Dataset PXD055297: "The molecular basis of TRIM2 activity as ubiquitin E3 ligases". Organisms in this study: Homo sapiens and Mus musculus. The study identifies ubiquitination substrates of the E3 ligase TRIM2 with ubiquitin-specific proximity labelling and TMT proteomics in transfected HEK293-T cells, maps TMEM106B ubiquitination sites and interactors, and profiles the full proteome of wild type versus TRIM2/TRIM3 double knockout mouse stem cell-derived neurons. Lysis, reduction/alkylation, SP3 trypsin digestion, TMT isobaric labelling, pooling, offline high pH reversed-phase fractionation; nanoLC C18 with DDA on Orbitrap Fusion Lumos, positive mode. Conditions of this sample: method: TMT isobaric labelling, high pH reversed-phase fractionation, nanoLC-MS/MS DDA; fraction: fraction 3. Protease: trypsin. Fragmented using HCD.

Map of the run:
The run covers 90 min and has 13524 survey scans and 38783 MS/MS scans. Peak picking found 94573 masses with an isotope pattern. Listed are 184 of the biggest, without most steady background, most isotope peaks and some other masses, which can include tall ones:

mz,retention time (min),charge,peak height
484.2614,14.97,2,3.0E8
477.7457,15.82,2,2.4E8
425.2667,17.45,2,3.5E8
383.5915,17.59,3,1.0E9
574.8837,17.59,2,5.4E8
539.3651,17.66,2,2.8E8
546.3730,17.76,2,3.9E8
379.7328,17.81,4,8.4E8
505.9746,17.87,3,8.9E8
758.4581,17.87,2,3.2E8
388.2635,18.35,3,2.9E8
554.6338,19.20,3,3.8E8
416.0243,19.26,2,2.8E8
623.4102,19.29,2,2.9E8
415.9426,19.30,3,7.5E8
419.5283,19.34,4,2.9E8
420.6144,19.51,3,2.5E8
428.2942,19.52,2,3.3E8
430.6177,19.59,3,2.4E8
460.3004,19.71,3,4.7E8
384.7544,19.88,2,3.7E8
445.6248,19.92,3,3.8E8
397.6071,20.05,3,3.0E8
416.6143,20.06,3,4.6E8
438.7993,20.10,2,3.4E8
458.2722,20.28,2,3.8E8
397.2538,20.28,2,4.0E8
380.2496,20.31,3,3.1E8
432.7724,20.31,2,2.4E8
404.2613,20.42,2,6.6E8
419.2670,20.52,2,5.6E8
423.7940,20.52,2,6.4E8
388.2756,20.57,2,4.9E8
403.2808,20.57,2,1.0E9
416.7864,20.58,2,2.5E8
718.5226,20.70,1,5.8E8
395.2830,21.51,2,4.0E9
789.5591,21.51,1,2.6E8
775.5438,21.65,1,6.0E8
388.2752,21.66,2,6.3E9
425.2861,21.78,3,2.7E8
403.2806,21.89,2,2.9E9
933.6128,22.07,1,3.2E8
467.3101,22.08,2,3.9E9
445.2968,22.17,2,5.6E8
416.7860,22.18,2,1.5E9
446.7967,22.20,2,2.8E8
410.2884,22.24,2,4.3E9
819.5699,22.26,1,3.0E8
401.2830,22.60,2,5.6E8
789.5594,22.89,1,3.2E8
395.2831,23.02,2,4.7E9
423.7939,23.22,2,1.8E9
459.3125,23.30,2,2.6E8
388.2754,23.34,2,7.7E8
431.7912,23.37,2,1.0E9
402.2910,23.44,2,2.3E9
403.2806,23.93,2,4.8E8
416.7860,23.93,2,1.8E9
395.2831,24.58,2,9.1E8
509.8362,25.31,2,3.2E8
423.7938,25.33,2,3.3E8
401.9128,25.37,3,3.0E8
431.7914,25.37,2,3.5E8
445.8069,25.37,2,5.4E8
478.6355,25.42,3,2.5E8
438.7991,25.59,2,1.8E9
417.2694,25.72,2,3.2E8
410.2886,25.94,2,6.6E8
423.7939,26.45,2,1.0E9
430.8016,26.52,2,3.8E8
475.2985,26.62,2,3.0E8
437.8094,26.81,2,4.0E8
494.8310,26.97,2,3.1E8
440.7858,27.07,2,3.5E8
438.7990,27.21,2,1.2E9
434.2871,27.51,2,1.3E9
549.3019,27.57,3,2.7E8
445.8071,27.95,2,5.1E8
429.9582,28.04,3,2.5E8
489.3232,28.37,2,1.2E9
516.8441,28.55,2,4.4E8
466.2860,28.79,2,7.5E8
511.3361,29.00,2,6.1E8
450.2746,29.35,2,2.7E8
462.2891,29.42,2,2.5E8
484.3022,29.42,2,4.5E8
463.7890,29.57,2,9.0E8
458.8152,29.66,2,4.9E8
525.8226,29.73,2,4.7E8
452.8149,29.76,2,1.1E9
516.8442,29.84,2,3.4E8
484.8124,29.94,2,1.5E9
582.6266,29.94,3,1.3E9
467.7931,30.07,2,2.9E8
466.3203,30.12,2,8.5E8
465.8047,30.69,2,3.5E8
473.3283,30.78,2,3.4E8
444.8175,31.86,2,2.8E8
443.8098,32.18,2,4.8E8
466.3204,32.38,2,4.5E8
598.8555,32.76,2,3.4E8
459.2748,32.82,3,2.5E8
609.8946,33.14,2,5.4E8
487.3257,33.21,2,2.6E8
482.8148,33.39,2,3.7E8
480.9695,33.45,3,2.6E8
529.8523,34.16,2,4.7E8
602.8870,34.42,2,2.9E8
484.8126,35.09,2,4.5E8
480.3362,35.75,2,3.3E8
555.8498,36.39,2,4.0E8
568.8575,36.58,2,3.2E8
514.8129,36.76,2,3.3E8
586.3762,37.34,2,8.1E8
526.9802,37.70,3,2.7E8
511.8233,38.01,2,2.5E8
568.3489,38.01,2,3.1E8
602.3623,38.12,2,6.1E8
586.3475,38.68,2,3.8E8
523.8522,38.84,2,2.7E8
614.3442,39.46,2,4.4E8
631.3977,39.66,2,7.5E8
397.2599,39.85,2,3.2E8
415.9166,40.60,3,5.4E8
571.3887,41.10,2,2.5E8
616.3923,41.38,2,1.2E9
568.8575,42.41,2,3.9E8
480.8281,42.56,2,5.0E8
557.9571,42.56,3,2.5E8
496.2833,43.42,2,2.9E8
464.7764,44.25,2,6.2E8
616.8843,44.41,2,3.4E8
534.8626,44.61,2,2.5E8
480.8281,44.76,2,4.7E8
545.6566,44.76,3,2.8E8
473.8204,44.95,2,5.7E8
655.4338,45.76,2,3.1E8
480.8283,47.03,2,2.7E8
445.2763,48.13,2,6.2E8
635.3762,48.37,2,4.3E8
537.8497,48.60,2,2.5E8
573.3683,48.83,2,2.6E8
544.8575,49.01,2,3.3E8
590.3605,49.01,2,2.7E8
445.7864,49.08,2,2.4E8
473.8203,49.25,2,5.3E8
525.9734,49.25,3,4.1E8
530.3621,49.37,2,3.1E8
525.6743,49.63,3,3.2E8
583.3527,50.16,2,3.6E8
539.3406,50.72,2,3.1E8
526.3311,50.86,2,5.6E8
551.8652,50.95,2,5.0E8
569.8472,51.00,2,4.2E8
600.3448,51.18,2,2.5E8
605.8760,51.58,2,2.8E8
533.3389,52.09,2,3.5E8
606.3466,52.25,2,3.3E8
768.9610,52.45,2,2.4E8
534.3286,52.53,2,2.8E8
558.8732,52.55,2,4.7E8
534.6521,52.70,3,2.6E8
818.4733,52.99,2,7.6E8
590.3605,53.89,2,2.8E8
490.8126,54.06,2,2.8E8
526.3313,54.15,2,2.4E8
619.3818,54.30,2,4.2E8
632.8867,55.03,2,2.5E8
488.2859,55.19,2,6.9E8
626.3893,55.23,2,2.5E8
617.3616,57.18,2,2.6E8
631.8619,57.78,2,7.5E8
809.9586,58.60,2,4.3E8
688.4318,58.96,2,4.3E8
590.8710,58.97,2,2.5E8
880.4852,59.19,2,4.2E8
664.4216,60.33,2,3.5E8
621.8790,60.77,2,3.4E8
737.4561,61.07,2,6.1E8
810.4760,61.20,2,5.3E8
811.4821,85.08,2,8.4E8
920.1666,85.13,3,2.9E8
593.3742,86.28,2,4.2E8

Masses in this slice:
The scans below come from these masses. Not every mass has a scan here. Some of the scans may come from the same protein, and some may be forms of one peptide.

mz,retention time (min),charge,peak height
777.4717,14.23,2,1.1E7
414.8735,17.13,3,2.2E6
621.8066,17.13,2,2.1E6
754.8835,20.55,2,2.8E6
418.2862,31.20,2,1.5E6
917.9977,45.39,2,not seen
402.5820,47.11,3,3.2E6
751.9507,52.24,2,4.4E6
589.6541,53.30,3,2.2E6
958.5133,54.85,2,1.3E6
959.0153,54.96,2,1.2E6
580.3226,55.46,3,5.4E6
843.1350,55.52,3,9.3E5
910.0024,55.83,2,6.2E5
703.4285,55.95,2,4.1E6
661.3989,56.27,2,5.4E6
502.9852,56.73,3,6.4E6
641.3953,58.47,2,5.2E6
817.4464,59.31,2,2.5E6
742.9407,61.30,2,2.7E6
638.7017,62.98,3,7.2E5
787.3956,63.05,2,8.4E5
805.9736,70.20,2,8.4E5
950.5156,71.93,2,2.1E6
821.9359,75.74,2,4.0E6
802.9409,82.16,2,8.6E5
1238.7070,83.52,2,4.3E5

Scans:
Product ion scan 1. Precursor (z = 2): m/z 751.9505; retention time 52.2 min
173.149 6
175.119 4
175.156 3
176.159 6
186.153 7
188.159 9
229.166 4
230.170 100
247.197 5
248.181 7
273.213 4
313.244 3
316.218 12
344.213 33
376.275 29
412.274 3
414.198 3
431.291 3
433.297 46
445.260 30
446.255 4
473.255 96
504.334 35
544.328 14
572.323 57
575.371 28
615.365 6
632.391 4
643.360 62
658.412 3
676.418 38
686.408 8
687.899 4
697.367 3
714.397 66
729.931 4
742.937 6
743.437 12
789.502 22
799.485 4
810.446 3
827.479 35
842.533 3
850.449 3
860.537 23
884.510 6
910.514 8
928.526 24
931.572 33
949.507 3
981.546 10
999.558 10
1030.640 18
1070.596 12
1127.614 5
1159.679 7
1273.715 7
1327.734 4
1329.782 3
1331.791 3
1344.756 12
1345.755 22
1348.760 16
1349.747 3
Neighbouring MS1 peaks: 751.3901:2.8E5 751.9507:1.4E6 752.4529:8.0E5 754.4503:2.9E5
Interpreted peaks:
y1: 376.275
y2: 433.297
y3: 504.334
y4: 575.371
y5: 676.418
y6: 789.502
y7: 860.537
y8: 931.572
y9: 1030.640
y10: 1159.679
b1: 344.213
b2: 473.255
b3: 572.323
b4: 643.360
b5: 714.397
b6: 827.479
b7: 928.526
b8: 999.558
b9: 1070.596
b10: 1127.614
y5-18: 658.412
y7-18: 842.533
b5-17: 697.367
b6-17: 810.446
b7-18: 910.514
b8-18: 981.546
a1: 316.218
a2: 445.260
a3: 544.328
a4: 615.365
a6: 799.485
precursor-18^2+: 742.937
precursor-17^2+: 743.437
intact tag: 230.170
Hits:
- (tmt)-NEVAALTAAGK(tmt), very strong
From: ATP synthase F(1) complex subunit gamma, mitochondrial (Atp5f1c, Q91VR2)

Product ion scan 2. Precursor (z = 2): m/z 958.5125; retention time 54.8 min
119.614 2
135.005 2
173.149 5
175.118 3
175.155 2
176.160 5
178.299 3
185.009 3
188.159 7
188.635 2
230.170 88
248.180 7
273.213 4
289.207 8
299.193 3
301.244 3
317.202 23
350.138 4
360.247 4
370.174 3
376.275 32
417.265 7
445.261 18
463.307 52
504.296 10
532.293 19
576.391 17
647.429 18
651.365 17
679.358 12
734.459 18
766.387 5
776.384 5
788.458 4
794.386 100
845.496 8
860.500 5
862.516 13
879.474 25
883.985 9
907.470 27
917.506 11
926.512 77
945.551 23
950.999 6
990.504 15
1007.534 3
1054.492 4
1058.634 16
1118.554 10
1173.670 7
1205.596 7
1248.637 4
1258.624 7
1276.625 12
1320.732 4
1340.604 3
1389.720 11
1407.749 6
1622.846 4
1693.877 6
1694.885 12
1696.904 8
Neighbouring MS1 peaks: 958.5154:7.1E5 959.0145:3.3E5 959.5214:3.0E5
Interpreted peaks:
y1: 376.275
y2: 463.307
y3: 576.391
y4: 647.429
y5: 734.459
y6: 862.516
b1: 317.202
b2: 445.261
b3: 532.293
b4: 679.358
b5: 794.386
b6: 907.470
y6-17: 845.496
y7-64: 945.551
y8-64: 1058.634
y9-64: 1173.670
y10-64: 1320.732
b7-64: 990.504
b9-64: 1205.596
b11-64: 1389.720
a1: 289.207
a2: 417.265
a3: 504.296
a4: 651.365
a5: 766.387
a6: 879.474
precursor-64^2+: 926.512
intact tag: 230.170
Hits:
- (tmt)-SQSFDIM(ox)QSAISK(tmt), very strong
From: Testis-expressed protein 10 (Tex10, Q3URQ0)

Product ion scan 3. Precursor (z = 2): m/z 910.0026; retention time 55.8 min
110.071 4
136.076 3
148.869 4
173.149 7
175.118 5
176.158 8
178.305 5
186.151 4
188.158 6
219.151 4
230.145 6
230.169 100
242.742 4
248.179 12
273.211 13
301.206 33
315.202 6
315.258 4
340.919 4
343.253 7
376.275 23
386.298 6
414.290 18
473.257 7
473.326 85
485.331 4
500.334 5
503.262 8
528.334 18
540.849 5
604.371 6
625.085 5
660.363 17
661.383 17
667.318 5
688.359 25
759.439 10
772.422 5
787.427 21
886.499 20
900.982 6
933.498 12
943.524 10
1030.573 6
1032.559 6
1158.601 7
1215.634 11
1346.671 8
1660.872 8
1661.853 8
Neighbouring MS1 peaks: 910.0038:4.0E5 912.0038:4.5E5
Interpreted peaks:
y1: 376.275
y2: 473.326
y3: 604.371
y4: 661.383
y7: 933.498
y8: 1032.559
b1: 301.206
b2: 414.290
b3: 528.334
b4: 688.359
b5: 787.427
b6: 886.499
b7: 943.524
b8: 1030.573
b9: 1158.601
b10: 1215.634
b11: 1346.671
y5-17: 772.422
a1: 273.211
a2: 386.298
a3: 500.334
a4: 660.363
a5: 759.439
precursor-18^2+: 900.982
intact tag: 230.169
Hits:
- (tmt)-ALNC(cam)VVGSQGMPK(tmt), very strong
From: T-complex protein 1 subunit alpha (Tcp1, P11983)

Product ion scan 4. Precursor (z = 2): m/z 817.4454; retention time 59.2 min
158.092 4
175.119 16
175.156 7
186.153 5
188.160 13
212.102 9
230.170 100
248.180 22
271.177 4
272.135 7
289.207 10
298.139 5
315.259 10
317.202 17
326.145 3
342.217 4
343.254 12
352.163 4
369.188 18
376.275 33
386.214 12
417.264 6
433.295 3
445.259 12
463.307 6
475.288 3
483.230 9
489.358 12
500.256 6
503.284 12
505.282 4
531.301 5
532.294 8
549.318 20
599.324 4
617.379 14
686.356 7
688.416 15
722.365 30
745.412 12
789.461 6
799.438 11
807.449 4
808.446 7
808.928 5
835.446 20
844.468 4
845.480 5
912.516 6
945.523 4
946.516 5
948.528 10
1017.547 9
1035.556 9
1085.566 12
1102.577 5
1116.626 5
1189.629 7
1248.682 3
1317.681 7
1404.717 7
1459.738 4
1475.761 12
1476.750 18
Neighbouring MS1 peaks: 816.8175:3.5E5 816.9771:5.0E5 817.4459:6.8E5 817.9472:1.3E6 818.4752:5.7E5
Interpreted peaks:
y1: 175.119
y3: 386.214
y4: 500.256
y5: 599.324
y6: 686.356
y7: 799.438
y8: 912.516
y10: 1189.629
y11: 1317.681
b1: 317.202
b2: 445.259
b3: 532.294
b4: 722.365
b5: 835.446
b6: 948.528
b7: 1035.556
b9: 1248.682
y1-17: 158.092
y2-17: 272.135
y3-17: 369.188
y4-17: 483.230
y9-17: 1085.566
b7-18: 1017.547
b8-18: 1116.626
a1: 289.207
a2: 417.264
a5: 807.449
precursor-18^2+: 808.446
precursor-17^2+: 808.928
int NP: 212.102
int NPN: 326.145
intact tag: 230.170
Hits:
- (tmt)-SQSW(kyn)ILSVNPNR, strong
From: Testis-expressed protein 10 (Tex10, Q3URQ0)

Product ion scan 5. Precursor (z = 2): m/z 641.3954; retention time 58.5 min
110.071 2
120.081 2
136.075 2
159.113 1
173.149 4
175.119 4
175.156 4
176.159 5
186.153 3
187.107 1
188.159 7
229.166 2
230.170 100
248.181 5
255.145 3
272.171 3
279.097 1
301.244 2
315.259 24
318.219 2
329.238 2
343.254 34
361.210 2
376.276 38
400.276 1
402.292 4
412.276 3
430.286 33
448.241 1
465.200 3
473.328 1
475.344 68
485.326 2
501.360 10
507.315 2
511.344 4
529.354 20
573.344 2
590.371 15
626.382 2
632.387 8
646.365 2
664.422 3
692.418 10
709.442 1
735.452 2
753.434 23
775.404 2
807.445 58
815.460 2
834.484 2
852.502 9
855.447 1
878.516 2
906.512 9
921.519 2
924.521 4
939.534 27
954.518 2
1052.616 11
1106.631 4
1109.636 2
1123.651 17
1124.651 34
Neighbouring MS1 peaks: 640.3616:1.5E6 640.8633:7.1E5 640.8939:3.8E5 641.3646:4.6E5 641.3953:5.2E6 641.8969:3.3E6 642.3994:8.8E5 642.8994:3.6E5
Interpreted peaks:
y1: 376.276
y2: 475.344
y3: 590.371
y4: 753.434
y5: 852.502
y6: 939.534
b1: 343.254
b2: 430.286
b3: 529.354
b4: 692.418
b5: 807.445
b6: 906.512
y3-17: 573.344
y5-18: 834.484
y6-18: 921.519
b2-18: 412.276
b3-18: 511.344
a1: 315.259
a2: 402.292
a3: 501.360
a4: 664.422
a6: 878.516
precursor-18^2+: 632.387
int SV-28: 159.113
int SV: 187.107
int YD: 279.097
int SVYD: 465.200
immonium Y: 136.075
intact tag: 230.170
Hits:
- (tmt)-LSVYDVK(tmt), very strong
From: Inositol polyphosphate-4-phosphatase type I A (Inpp4a, Q9EPW0)

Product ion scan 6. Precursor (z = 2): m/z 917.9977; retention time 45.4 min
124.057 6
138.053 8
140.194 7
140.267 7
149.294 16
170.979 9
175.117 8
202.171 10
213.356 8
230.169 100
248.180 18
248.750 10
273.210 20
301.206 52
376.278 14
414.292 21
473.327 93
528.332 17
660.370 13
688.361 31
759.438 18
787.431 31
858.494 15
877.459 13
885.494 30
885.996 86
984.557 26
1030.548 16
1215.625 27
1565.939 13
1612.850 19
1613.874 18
Compared with scan 3, the neutral mass is about 15.99 Da heavier. Shared peaks include that scan's b1, b2, b3, b4, b5, b10, y1 and y2.
Interpreted peaks:
y1: 376.278
y2: 473.327
b1: 301.206
b2: 414.292
b3: 528.332
b4: 688.361
b5: 787.431
b8: 1030.548
b10: 1215.625
y7-64: 885.494
y8-64: 984.557
a1: 273.210
a4: 660.370
a5: 759.438
precursor-64^2+: 885.996
intact tag: 230.169
Hits:
- (tmt)-ALNC(cam)VVGSQGM(ox)PK(tmt), very strong
From: T-complex protein 1 subunit alpha (Tcp1, P11983)

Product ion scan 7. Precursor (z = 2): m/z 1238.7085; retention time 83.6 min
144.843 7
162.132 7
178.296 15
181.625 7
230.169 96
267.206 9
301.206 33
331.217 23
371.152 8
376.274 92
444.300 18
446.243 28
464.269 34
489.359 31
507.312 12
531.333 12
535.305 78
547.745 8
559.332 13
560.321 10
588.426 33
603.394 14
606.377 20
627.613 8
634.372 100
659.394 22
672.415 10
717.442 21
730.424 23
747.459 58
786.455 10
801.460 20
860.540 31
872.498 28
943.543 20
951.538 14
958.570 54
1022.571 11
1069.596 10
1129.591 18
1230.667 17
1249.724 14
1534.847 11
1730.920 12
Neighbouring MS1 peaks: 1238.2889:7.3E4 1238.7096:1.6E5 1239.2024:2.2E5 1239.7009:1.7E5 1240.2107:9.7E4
Interpreted peaks:
y1: 376.274
y2: 489.359
y3: 588.426
y7: 958.570
b1: 301.206
b2: 464.269
b3: 535.305
b4: 634.372
b5: 747.459
b6: 860.540
y8-17: 1069.596
a3: 507.312
a4: 606.377
int PSAD: 371.152
intact tag: 230.169
Hits:
- (tmt)-AYAVILTTGEAAQPSADVLK(tmt), very strong
From: Receptor-type tyrosine-protein phosphatase eta (Ptprj, Q64455)

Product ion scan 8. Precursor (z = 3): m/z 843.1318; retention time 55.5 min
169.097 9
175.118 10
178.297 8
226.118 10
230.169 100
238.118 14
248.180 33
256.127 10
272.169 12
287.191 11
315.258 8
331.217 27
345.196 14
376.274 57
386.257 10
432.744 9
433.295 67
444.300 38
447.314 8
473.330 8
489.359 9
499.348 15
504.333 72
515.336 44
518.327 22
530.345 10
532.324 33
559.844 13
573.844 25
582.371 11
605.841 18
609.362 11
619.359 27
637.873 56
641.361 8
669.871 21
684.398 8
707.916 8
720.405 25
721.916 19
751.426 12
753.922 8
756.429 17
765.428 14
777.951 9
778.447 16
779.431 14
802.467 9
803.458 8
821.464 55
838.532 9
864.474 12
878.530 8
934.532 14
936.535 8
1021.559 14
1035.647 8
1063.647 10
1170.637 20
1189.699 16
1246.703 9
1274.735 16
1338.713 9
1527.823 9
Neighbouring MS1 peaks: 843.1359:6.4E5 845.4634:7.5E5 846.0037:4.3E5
Interpreted peaks:
y1: 376.274
y2: 447.314
y3: 504.333
y4: 619.359
y5: 720.405
y6: 821.464
y7: 934.532
y8: 1021.559
b2: 499.348
b5: 838.532
b8: 1063.647
b8^2+: 532.324
b9^2+: 605.841
b10^2+: 641.361
b11^2+: 669.871
b13^2+: 753.922
b6-17: 878.530
b11-64: 1274.735
a1: 315.258
a8: 1035.647
int GPA: 226.118
int PAS-18: 238.118
int PAS: 256.127
intact tag: 230.169
Hits:
- (tmt)-IRPLEGPAM(ox)AGPASITTDGAK(tmt), strong
From: Proline-rich protein 12 (Prr12, E9PYL2)

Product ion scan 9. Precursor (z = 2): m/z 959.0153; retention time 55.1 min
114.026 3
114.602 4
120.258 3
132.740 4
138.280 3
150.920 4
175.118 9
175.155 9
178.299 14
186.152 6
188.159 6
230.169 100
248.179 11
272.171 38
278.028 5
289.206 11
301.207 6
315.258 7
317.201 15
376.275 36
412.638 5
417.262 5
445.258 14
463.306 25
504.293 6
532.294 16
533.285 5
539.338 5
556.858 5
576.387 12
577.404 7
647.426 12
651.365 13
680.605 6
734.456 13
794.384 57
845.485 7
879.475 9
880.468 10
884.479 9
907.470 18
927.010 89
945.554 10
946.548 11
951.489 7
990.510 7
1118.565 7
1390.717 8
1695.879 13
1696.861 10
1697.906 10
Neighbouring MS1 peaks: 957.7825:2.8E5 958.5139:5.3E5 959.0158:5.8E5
Interpreted peaks:
y1: 376.275
y2: 463.306
y3: 576.387
y4: 647.426
y5: 734.456
b1: 317.201
b2: 445.258
b3: 532.294
b5: 794.384
b6: 907.470
y6-17: 845.485
y7-64: 945.554
b7-64: 990.510
b8-64: 1118.565
a1: 289.206
a2: 417.262
a3: 504.293
a6: 879.475
intact tag: 230.169
Hits:
- (tmt)-SQSFDIM(ox)QSAISK(tmt) via the M+1 peak, very strong
From: Testis-expressed protein 10 (Tex10, Q3URQ0)

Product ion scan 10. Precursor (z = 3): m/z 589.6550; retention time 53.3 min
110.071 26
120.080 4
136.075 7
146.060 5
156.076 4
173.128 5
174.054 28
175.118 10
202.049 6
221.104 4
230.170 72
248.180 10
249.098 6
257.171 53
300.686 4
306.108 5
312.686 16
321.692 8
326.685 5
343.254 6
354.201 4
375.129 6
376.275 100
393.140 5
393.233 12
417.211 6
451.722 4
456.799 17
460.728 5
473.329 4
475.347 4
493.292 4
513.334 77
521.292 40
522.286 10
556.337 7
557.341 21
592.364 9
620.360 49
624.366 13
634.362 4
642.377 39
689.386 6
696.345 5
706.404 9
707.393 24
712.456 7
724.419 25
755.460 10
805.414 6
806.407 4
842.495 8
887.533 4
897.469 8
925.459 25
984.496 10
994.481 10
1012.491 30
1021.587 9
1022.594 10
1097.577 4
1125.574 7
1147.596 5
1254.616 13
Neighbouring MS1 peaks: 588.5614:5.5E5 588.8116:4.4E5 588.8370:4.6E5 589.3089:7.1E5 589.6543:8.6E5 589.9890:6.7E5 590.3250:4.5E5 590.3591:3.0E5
Interpreted peaks:
y1: 376.275
y2: 513.334
y2^2+: 257.171
y3: 642.377
y3^2+: 321.692
y4: 755.460
y5: 842.495
y7: 1147.596
b1: 393.233
b2: 521.292
b3: 620.360
b4: 707.393
b5: 925.459
b6: 1012.491
b7: 1125.574
b8: 1254.616
b9^2+: 696.345
y3-18: 624.366
y3-18^2+: 312.686
b4-18: 689.386
b6-18: 994.481
a2: 493.292
a3: 592.364
a5: 897.469
a6: 984.496
a7: 1097.577
int SW(diox): 306.108
int SW(diox)S-18: 375.129
int SW(diox)S: 393.140
immonium H: 110.071
immonium Y: 136.075
intact tag: 230.170
Hits:
- (tmt)-YQVSW(diox)SLEHK(tmt), strong
From: Translocon-associated protein subunit delta (Ssr4, Q62186)

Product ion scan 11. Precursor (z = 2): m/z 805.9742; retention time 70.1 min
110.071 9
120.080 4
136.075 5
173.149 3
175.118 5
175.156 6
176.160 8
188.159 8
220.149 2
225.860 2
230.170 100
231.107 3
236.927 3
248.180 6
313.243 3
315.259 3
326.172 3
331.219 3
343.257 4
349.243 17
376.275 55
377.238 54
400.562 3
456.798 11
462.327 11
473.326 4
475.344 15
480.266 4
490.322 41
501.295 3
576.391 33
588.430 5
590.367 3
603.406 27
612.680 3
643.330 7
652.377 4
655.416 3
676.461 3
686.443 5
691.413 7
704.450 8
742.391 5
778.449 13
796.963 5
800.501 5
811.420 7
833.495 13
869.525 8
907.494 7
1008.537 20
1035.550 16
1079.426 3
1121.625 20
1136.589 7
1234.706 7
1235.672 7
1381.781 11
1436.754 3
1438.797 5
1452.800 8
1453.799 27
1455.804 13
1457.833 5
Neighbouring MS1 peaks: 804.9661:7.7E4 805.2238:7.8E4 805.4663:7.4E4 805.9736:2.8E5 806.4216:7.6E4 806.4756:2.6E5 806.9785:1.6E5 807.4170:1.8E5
Interpreted peaks:
y1: 376.275
y2: 475.344
y3: 576.391
y4: 691.413
y5: 778.449
y6: 907.494
y7: 1008.537
y8: 1121.625
y9: 1234.706
b1: 377.238
b2: 490.322
b3: 603.406
b4: 704.450
b5: 833.495
b7: 1035.550
b9: 1235.672
b4-18: 686.443
a1: 349.243
a2: 462.327
a4: 676.461
precursor-18^2+: 796.963
immonium F: 120.080
intact tag: 230.170
Hits:
- (tmt)-FILTESDTVK(tmt), very strong
From: Caskin-1 (Caskin1, Q6P9K8)

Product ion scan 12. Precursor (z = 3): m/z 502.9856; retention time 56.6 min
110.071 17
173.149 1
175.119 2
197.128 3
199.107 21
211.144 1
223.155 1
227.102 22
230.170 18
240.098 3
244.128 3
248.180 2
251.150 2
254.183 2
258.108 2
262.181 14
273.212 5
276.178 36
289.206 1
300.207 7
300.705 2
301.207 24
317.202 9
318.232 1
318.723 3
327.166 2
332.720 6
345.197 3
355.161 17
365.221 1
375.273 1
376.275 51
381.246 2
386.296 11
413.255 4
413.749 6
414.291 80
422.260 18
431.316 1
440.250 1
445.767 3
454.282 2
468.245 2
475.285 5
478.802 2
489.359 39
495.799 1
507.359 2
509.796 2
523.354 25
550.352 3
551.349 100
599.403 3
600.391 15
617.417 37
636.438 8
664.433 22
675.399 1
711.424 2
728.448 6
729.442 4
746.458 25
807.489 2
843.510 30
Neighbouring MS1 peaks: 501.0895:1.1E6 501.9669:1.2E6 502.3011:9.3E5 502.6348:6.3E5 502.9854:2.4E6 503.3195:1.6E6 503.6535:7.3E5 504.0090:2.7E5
Interpreted peaks:
y1: 376.275
y2: 489.359
y3: 617.417
y4: 746.458
y5: 843.510
y5^2+: 422.260
y6^2+: 478.802
b1: 301.207
b2: 414.291
b3: 551.349
b3^2+: 276.178
b4: 664.433
b4^2+: 332.720
b5^2+: 381.246
b6^2+: 445.767
b7^2+: 509.796
y3-18: 599.403
y3-17: 600.391
y4-18: 728.448
y4-17^2+: 365.221
y5-18^2+: 413.255
y5-17^2+: 413.749
a1: 273.212
a2: 386.296
a3: 523.354
a4: 636.438
int PE-28: 199.107
int LP: 211.144
int IH-28: 223.155
int PE: 227.102
int EQ-18: 240.098
int IH: 251.150
int EQ: 258.108
int PEQ: 355.161
int LPEQ: 468.245
immonium H: 110.071
intact tag: 230.170
Hits:
- (tmt)-AIHLPEQLK(tmt), very strong
From: Testis-expressed protein 10 (Tex10, Q3URQ0)

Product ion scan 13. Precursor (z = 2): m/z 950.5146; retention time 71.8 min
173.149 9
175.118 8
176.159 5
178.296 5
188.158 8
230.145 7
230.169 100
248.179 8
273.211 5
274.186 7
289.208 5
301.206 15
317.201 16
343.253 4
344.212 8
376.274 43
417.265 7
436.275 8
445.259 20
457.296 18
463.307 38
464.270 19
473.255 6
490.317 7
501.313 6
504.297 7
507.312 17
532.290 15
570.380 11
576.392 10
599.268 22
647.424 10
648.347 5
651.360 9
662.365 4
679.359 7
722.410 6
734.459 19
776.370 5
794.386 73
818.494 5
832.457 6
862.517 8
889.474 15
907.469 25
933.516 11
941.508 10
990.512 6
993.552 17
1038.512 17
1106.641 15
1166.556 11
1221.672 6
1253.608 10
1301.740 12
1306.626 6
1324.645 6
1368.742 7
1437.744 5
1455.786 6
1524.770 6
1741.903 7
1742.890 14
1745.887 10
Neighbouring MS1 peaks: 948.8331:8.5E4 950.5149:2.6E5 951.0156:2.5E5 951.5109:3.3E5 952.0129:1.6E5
Relative to scan 2, the neutral mass is about 16.00 Da lighter. Recurring here: that scan's b5, b6, y1, y2, y3, y4, y5 and y6.
Interpreted peaks:
y1: 376.274
y2: 463.307
y3: 576.392
y4: 647.424
y5: 734.459
y6: 862.517
y7: 993.552
y8: 1106.641
y9: 1221.672
y10: 1368.742
y11: 1455.786
b1: 317.201
b2: 445.259
b3: 532.290
b4: 679.359
b5: 794.386
b6: 907.469
b7: 1038.512
b8: 1166.556
b9: 1253.608
b10: 1324.645
b12: 1524.770
b5-18: 776.370
b10-18: 1306.626
a1: 289.208
a2: 417.265
a3: 504.297
a4: 651.360
precursor-18^2+: 941.508
intact tag: 230.169
Hits:
- (tmt)-SQSFDIMQSAISK(tmt), very strong
From: Testis-expressed protein 10 (Tex10, Q3URQ0)

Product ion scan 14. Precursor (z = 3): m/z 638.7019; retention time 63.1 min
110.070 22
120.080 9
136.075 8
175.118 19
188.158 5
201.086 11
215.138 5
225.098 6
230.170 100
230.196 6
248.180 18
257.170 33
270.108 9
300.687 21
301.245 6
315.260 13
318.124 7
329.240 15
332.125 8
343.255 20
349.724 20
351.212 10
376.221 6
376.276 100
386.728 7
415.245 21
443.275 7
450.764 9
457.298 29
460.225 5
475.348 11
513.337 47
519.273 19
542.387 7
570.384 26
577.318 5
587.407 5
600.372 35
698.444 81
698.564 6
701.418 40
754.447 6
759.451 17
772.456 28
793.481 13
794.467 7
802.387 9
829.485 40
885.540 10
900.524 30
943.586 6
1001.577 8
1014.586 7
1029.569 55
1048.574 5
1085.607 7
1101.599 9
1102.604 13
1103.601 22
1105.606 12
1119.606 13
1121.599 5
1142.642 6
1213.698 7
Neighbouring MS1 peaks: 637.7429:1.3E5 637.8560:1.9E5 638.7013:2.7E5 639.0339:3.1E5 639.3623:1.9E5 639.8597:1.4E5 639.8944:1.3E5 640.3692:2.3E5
Interpreted peaks:
y1: 376.276
y2: 513.337
y2^2+: 257.170
y3: 600.372
y3^2+: 300.687
y4: 701.418
y4^2+: 351.212
y5: 772.456
y5^2+: 386.728
y6: 885.540
y6^2+: 443.275
y7: 1014.586
y8: 1085.607
b1: 329.240
b2: 457.298
b3: 570.384
b4: 698.444
b5: 829.485
b6: 900.524
b7: 1029.569
b8: 1142.642
b9: 1213.698
y5-18: 754.447
a1: 301.245
a3: 542.387
int AE: 201.086
int SH: 225.098
immonium H: 110.070
intact tag: 230.170
Hits:
- (tmt)-VQLQMAELATSHK(tmt), very strong
From: Rab GTPase-binding effector protein 2 (Rabep2, Q91WG2)

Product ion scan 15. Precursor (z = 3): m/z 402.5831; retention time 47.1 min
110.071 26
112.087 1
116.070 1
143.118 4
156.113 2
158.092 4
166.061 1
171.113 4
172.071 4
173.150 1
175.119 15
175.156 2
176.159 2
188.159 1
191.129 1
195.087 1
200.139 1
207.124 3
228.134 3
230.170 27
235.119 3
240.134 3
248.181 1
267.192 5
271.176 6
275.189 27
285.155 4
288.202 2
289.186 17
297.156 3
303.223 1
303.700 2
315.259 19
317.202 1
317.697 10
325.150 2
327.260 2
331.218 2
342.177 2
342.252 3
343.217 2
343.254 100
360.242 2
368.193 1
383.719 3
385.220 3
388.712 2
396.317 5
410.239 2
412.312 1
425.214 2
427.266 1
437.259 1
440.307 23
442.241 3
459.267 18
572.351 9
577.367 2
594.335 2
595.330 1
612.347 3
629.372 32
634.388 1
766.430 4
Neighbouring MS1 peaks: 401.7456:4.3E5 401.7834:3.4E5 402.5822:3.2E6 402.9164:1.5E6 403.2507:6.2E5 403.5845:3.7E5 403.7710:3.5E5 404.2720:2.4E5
Interpreted peaks:
y1: 175.119
y2: 288.202
y4: 459.267
y5: 572.351
y6: 629.372
y7: 766.430
y7^2+: 383.719
b1: 343.254
b2: 440.307
b3: 577.367
b3^2+: 289.186
b4: 634.388
b4^2+: 317.697
y1-17: 158.092
y2-17: 271.176
y3-17: 385.220
y4-17: 442.241
y6-17: 612.347
a1: 315.259
a2: 412.312
int GL-28: 143.118
int GL: 171.113
int GN: 172.071
int HG: 195.087
int NL-28: 200.139
int PH-28: 207.124
int NL: 228.134
int PH: 235.119
int LGN: 285.155
int GLGN: 342.177
immonium H: 110.071
immonium R-17: 112.087
intact tag: 230.170
Hits:
- (tmt)-LPHGLGNLR, very strong
From: Leucine-rich repeat protein SHOC-2 (Shoc2, O88520)

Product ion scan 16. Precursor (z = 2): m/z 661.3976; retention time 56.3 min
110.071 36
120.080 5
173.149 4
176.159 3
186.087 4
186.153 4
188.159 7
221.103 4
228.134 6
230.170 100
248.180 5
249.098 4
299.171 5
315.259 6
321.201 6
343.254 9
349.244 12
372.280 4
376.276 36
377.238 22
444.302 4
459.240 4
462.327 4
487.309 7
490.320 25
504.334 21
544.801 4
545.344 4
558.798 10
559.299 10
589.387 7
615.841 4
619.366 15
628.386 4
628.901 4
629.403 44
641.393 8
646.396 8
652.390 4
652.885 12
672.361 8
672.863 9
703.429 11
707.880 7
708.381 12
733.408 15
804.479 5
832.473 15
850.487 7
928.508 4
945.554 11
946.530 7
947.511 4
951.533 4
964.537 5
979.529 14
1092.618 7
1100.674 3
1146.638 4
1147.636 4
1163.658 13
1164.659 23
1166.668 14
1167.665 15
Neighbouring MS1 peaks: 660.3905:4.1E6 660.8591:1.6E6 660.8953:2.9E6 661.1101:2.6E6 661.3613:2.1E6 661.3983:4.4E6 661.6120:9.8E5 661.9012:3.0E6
Interpreted peaks:
y1: 376.276
y3: 589.387
y4: 703.429
y6: 945.554
b1: 377.238
b2: 490.320
b3: 619.366
b4: 733.408
b5: 832.473
b6-18: 928.508
a1: 349.244
a2: 462.327
a5: 804.479
precursor-18^2+: 652.390
precursor-17^2+: 652.885
immonium F: 120.080
intact tag: 230.170
Hits:
- (tmt)-FLENVNK(tmt), very strong
From: Proline-rich protein 12 (Prr12, E9PYL2)

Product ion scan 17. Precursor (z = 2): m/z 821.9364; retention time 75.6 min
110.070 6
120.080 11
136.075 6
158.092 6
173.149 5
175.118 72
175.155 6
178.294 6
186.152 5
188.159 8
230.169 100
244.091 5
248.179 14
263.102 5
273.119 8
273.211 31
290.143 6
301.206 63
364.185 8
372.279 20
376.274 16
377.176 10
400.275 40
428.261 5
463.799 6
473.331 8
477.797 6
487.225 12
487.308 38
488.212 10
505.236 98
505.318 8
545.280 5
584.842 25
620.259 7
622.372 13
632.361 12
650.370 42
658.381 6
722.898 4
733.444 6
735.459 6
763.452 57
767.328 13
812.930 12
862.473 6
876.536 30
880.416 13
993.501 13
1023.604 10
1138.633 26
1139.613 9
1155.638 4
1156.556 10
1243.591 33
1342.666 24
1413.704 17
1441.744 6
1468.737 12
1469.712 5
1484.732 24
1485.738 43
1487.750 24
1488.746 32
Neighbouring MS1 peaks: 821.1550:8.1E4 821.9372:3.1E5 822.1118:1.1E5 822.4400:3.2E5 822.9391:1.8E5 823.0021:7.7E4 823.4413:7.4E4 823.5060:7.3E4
Interpreted peaks:
y1: 175.118
y2: 290.143
y3: 377.176
y4: 505.236
y5: 620.259
y6: 767.328
y7: 880.416
y8: 993.501
y9: 1156.556
y10: 1243.591
y11: 1342.666
b1: 301.206
b2: 400.275
b3: 487.308
b4: 650.370
b5: 763.452
b6: 876.536
b7: 1023.604
b8: 1138.633
b11: 1468.737
y1-17: 158.092
y2-17: 273.119
y4-18: 487.225
y4-17: 488.212
b4-18: 632.361
a1: 273.211
a2: 372.279
a4: 622.372
a5: 735.459
precursor-18^2+: 812.930
int DQ: 244.091
int FD: 263.102
int SYL: 364.185
immonium F: 120.080
immonium Y: 136.075
intact tag: 230.169
Hits:
- (tmt)-AVSYLLFDQSDR, very strong
From: Cartilage-associated protein (Crtap, Q9CYD3)

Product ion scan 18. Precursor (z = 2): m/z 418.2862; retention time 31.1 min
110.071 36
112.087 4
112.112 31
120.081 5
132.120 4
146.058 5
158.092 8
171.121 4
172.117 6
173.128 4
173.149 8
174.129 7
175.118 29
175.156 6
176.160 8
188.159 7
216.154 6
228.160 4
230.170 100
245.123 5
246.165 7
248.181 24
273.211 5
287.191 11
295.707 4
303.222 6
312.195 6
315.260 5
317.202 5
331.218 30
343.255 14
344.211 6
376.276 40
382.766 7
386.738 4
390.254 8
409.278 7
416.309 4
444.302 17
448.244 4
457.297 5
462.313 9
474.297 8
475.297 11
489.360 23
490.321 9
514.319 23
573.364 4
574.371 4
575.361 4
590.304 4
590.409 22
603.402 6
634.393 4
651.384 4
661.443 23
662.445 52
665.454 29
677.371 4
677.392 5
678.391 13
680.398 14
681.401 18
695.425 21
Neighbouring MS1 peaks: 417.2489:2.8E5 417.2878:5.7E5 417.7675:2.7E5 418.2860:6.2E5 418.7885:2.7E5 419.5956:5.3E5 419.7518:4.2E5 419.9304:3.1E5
Interpreted peaks: none made
Hits: not identified

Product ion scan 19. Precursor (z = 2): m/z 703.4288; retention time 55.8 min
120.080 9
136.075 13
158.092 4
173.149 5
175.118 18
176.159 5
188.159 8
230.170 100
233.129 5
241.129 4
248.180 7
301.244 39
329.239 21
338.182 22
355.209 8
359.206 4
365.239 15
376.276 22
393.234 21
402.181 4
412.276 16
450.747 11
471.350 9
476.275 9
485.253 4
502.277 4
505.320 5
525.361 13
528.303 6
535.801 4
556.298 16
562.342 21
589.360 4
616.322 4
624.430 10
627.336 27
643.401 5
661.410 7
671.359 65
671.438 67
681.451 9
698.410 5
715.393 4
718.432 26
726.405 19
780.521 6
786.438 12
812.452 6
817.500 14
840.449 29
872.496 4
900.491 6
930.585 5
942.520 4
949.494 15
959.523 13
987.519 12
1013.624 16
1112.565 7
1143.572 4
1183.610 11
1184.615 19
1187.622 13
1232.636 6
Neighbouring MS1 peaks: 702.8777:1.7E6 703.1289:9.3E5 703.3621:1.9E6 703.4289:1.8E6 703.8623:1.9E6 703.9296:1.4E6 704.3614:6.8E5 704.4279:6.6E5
Interpreted peaks:
y1: 376.276
y2: 505.320
y3: 562.342
y4: 661.410
y5: 718.432
y6: 817.500
y7: 930.585
b1: 329.239
b2: 476.275
b3: 589.360
y4-18: 643.401
y8-64: 1013.624
b2-64: 412.276
b3-64: 525.361
b4-64: 624.430
b5-64: 681.451
b6-64: 780.521
a1: 301.244
intact tag: 230.170
Hits:
- (tmt)-VM(ox)IVGVGEK(tmt), very strong
From: ATP synthase F(1) complex subunit gamma, mitochondrial (Atp5f1c, Q91VR2)

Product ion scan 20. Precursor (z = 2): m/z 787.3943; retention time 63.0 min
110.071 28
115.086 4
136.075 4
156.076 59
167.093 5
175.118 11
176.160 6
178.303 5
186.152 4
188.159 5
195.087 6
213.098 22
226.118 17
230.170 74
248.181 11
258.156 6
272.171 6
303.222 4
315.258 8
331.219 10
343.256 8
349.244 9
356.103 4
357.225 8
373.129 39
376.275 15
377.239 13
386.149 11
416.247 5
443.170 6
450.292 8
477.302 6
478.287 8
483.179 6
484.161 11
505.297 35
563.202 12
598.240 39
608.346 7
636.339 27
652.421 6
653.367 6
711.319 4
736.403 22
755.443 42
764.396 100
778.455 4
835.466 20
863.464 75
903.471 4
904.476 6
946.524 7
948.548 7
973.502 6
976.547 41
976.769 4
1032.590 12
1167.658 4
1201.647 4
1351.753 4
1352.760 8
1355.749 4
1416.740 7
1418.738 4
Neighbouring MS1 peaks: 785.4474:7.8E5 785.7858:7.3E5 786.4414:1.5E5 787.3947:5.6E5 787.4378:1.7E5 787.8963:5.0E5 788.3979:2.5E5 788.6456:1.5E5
Interpreted peaks:
y1: 156.076
y2: 213.098
y3: 373.129
y5: 598.240
y6: 711.319
b1: 377.239
b2: 505.297
b3: 636.339
b4: 764.396
b5: 863.464
b6: 976.547
b8: 1201.647
y2-18: 195.087
y4-18: 483.179
y4-17: 484.161
a1: 349.244
a2: 477.302
a3: 608.346
a4: 736.403
a5: 835.466
a6: 948.548
int PQ: 226.118
int PQC(cam): 386.149
int PQC(cam)G: 443.170
immonium H: 110.071
intact tag: 230.170
Hits:
- (tmt)-FQMQVLPQC(cam)GH, very strong
From: Protein phosphatase methylesterase 1 (Ppme1, Q8BVQ5)

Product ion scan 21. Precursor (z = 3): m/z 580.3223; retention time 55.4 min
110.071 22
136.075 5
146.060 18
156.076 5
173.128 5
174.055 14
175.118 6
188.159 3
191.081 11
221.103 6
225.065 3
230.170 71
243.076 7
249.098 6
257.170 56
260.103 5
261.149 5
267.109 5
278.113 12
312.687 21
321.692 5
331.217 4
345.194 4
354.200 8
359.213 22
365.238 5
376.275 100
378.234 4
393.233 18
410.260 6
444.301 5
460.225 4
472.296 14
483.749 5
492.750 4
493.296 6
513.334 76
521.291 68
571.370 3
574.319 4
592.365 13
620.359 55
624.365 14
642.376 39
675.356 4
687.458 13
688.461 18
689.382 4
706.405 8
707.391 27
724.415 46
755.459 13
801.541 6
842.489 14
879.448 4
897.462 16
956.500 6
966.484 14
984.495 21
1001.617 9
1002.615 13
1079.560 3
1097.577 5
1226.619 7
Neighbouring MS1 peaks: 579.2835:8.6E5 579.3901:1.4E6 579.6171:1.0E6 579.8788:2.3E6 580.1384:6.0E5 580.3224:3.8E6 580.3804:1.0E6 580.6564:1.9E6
Against scan 10, the neutral mass is about 28.00 Da lighter. Shared peaks include scan 10's b4, y1, y2, y2^2+, y3, y3^2+, y4 and y5. Shifted by that mass: that scan's b5 to 897.462, b6 to 984.495, b7 to 1097.577, b8 to 1226.619.
Interpreted peaks:
y1: 376.275
y2: 513.334
y2^2+: 257.170
y3: 642.376
y3^2+: 321.692
y4: 755.459
y4^2+: 378.234
y5: 842.489
b1: 393.233
b2: 521.291
b3: 620.359
b4: 707.391
b5: 897.462
b6: 984.495
b7: 1097.577
b8: 1226.619
y3-18: 624.365
y3-18^2+: 312.687
b4-18: 689.382
b5-18: 879.448
b6-18: 966.484
b7-18: 1079.560
a1: 365.238
a2: 493.296
a3: 592.365
a6: 956.500
precursor-18^3+: 574.319
int EH-18: 249.098
int SW(kyn)-18: 260.103
int EH: 267.109
int SW(kyn): 278.113
immonium H: 110.071
immonium Y: 136.075
intact tag: 230.170
Hits:
- (tmt)-YQVSW(kyn)SLEHK(tmt), strong
From: Translocon-associated protein subunit delta (Ssr4, Q62186)

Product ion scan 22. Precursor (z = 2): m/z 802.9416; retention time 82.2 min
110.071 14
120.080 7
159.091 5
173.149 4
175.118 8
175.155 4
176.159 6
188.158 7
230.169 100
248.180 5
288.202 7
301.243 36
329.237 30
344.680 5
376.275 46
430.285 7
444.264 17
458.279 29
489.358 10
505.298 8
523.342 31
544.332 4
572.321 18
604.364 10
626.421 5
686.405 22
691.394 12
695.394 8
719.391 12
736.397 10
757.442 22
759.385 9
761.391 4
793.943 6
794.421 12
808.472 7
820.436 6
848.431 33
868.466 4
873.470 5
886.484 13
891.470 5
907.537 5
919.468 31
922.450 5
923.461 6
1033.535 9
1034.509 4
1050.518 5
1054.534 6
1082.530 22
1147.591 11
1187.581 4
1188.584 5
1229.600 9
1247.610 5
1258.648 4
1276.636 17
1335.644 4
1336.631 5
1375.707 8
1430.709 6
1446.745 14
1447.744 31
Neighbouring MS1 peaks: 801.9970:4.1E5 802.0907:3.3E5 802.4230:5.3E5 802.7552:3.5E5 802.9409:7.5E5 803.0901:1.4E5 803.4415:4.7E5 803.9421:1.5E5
Interpreted peaks:
y1: 376.275
y2: 523.342
y3: 686.405
y4: 757.442
y5: 886.484
y7: 1147.591
y8: 1276.636
b1: 329.237
b2: 458.279
b3: 572.321
b4: 719.391
b5: 848.431
b6: 919.468
b7: 1082.530
b8: 1229.600
y5-18: 868.466
a1: 301.243
a2: 430.285
a3: 544.332
a4: 691.394
a5: 820.436
a6: 891.470
a7: 1054.534
precursor-17^2+: 794.421
immonium F: 120.080
intact tag: 230.169
Hits:
- (tmt)-VENFEAYFK(tmt), very strong
From: Receptor-type tyrosine-protein phosphatase eta (Ptprj, Q64455)

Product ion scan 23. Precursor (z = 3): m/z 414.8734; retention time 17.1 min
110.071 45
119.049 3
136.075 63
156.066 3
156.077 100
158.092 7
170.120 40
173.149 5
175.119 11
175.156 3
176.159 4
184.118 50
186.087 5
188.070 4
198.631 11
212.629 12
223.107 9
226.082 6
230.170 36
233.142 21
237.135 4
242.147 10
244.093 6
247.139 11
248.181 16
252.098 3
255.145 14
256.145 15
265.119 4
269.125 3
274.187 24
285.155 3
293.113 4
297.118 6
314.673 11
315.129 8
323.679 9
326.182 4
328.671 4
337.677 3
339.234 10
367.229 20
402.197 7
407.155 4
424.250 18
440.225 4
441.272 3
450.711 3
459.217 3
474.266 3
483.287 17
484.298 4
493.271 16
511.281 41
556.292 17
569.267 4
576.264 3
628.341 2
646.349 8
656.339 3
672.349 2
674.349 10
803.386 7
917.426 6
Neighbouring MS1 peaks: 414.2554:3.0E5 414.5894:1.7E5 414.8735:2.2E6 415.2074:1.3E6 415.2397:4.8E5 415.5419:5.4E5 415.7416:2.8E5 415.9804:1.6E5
Interpreted peaks:
y1: 156.077
y2: 255.145
y3: 326.182
y4: 440.225
y5: 569.267
b1: 367.229
b1^2+: 184.118
b2: 424.250
b2^2+: 212.629
b3: 511.281
b3^2+: 256.145
b4: 674.349
b4^2+: 337.677
b5: 803.386
b5^2+: 402.197
b6: 917.426
b6^2+: 459.217
y2-18: 237.135
b3-18: 493.271
b3-18^2+: 247.139
b4-18: 656.339
b4-18^2+: 328.671
a1: 339.234
a3: 483.287
a4: 646.349
int NA-28: 158.092
int NA: 186.087
int EN-18: 226.082
int EN: 244.093
int YE-28: 265.119
int NAV: 285.155
int YE: 293.113
int ENA-18: 297.118
int ENA: 315.129
int YEN: 407.155
immonium H: 110.071
immonium Y: 136.075
intact tag: 230.170
Hits:
- (tmt)-HGSYENAVH, very strong
From: T-complex protein 1 subunit alpha (Tcp1, P11983)

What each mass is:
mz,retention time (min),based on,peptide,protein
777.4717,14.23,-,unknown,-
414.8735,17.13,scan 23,(tmt)-HGSYENAVH,Tcp1
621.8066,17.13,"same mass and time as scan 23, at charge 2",(tmt)-HGSYENAVH,Tcp1
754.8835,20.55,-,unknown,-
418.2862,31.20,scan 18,unknown,-
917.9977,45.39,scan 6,(tmt)-ALNC(cam)VVGSQGM(ox)PK(tmt),Tcp1
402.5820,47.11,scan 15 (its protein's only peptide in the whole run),(tmt)-LPHGLGNLR,Shoc2 (rests on one peptide)
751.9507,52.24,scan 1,(tmt)-NEVAALTAAGK(tmt),Atp5f1c
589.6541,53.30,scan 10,(tmt)-YQVSW(diox)SLEHK(tmt),Ssr4
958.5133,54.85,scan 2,(tmt)-SQSFDIM(ox)QSAISK(tmt),Tex10
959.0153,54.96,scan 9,(tmt)-SQSFDIM(ox)QSAISK(tmt) via the M+1 peak,Tex10
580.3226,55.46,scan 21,(tmt)-YQVSW(kyn)SLEHK(tmt),Ssr4
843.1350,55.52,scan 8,(tmt)-IRPLEGPAM(ox)AGPASITTDGAK(tmt),Prr12
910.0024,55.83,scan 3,(tmt)-ALNC(cam)VVGSQGMPK(tmt),Tcp1
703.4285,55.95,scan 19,(tmt)-VM(ox)IVGVGEK(tmt),Atp5f1c
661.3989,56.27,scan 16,(tmt)-FLENVNK(tmt),Prr12
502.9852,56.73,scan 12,(tmt)-AIHLPEQLK(tmt),Tex10
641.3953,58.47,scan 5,(tmt)-LSVYDVK(tmt),Inpp4a
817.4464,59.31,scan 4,(tmt)-SQSW(kyn)ILSVNPNR,Tex10
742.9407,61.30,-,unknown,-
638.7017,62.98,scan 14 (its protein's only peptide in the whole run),(tmt)-VQLQMAELATSHK(tmt),Rabep2 (rests on one peptide)
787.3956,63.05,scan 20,(tmt)-FQMQVLPQC(cam)GH,Ppme1
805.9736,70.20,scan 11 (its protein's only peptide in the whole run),(tmt)-FILTESDTVK(tmt),Caskin1 (rests on one peptide)
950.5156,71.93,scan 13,(tmt)-SQSFDIMQSAISK(tmt),Tex10
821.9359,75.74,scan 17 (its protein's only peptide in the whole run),(tmt)-AVSYLLFDQSDR,Crtap (rests on one peptide)
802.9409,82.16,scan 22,(tmt)-VENFEAYFK(tmt),Ptprj
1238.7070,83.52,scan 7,(tmt)-AYAVILTTGEAAQPSADVLK(tmt),Ptprj

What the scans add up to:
- Scans 1 and 19: 2 peptides of ATP synthase F(1) complex subunit gamma, mitochondrial (Atp5f1c, Q91VR2). These scans cover residues 116-126 and 128-136 of its 298 residues.
- Scans 2, 4, 9, 12 and 13: 3 peptides of Testis-expressed protein 10 (Tex10, Q3URQ0). These scans cover residues 37-45, 205-216 and 746-758 of its 928 residues.
- Scans 3, 6 and 23: 2 peptides of T-complex protein 1 subunit alpha (Tcp1, P11983). These scans cover residues 215-227 and 542-550 of its 556 residues.
- Scans 7 and 22: 2 peptides of Receptor-type tyrosine-protein phosphatase eta (Ptprj, Q64455). These scans cover residues 750-769 and 924-932 of its 1238 residues.
- Scans 8 and 16: 2 peptides of Proline-rich protein 12 (Prr12, E9PYL2). These scans cover residues 1169-1189 and 1643-1649 of its 2035 residues.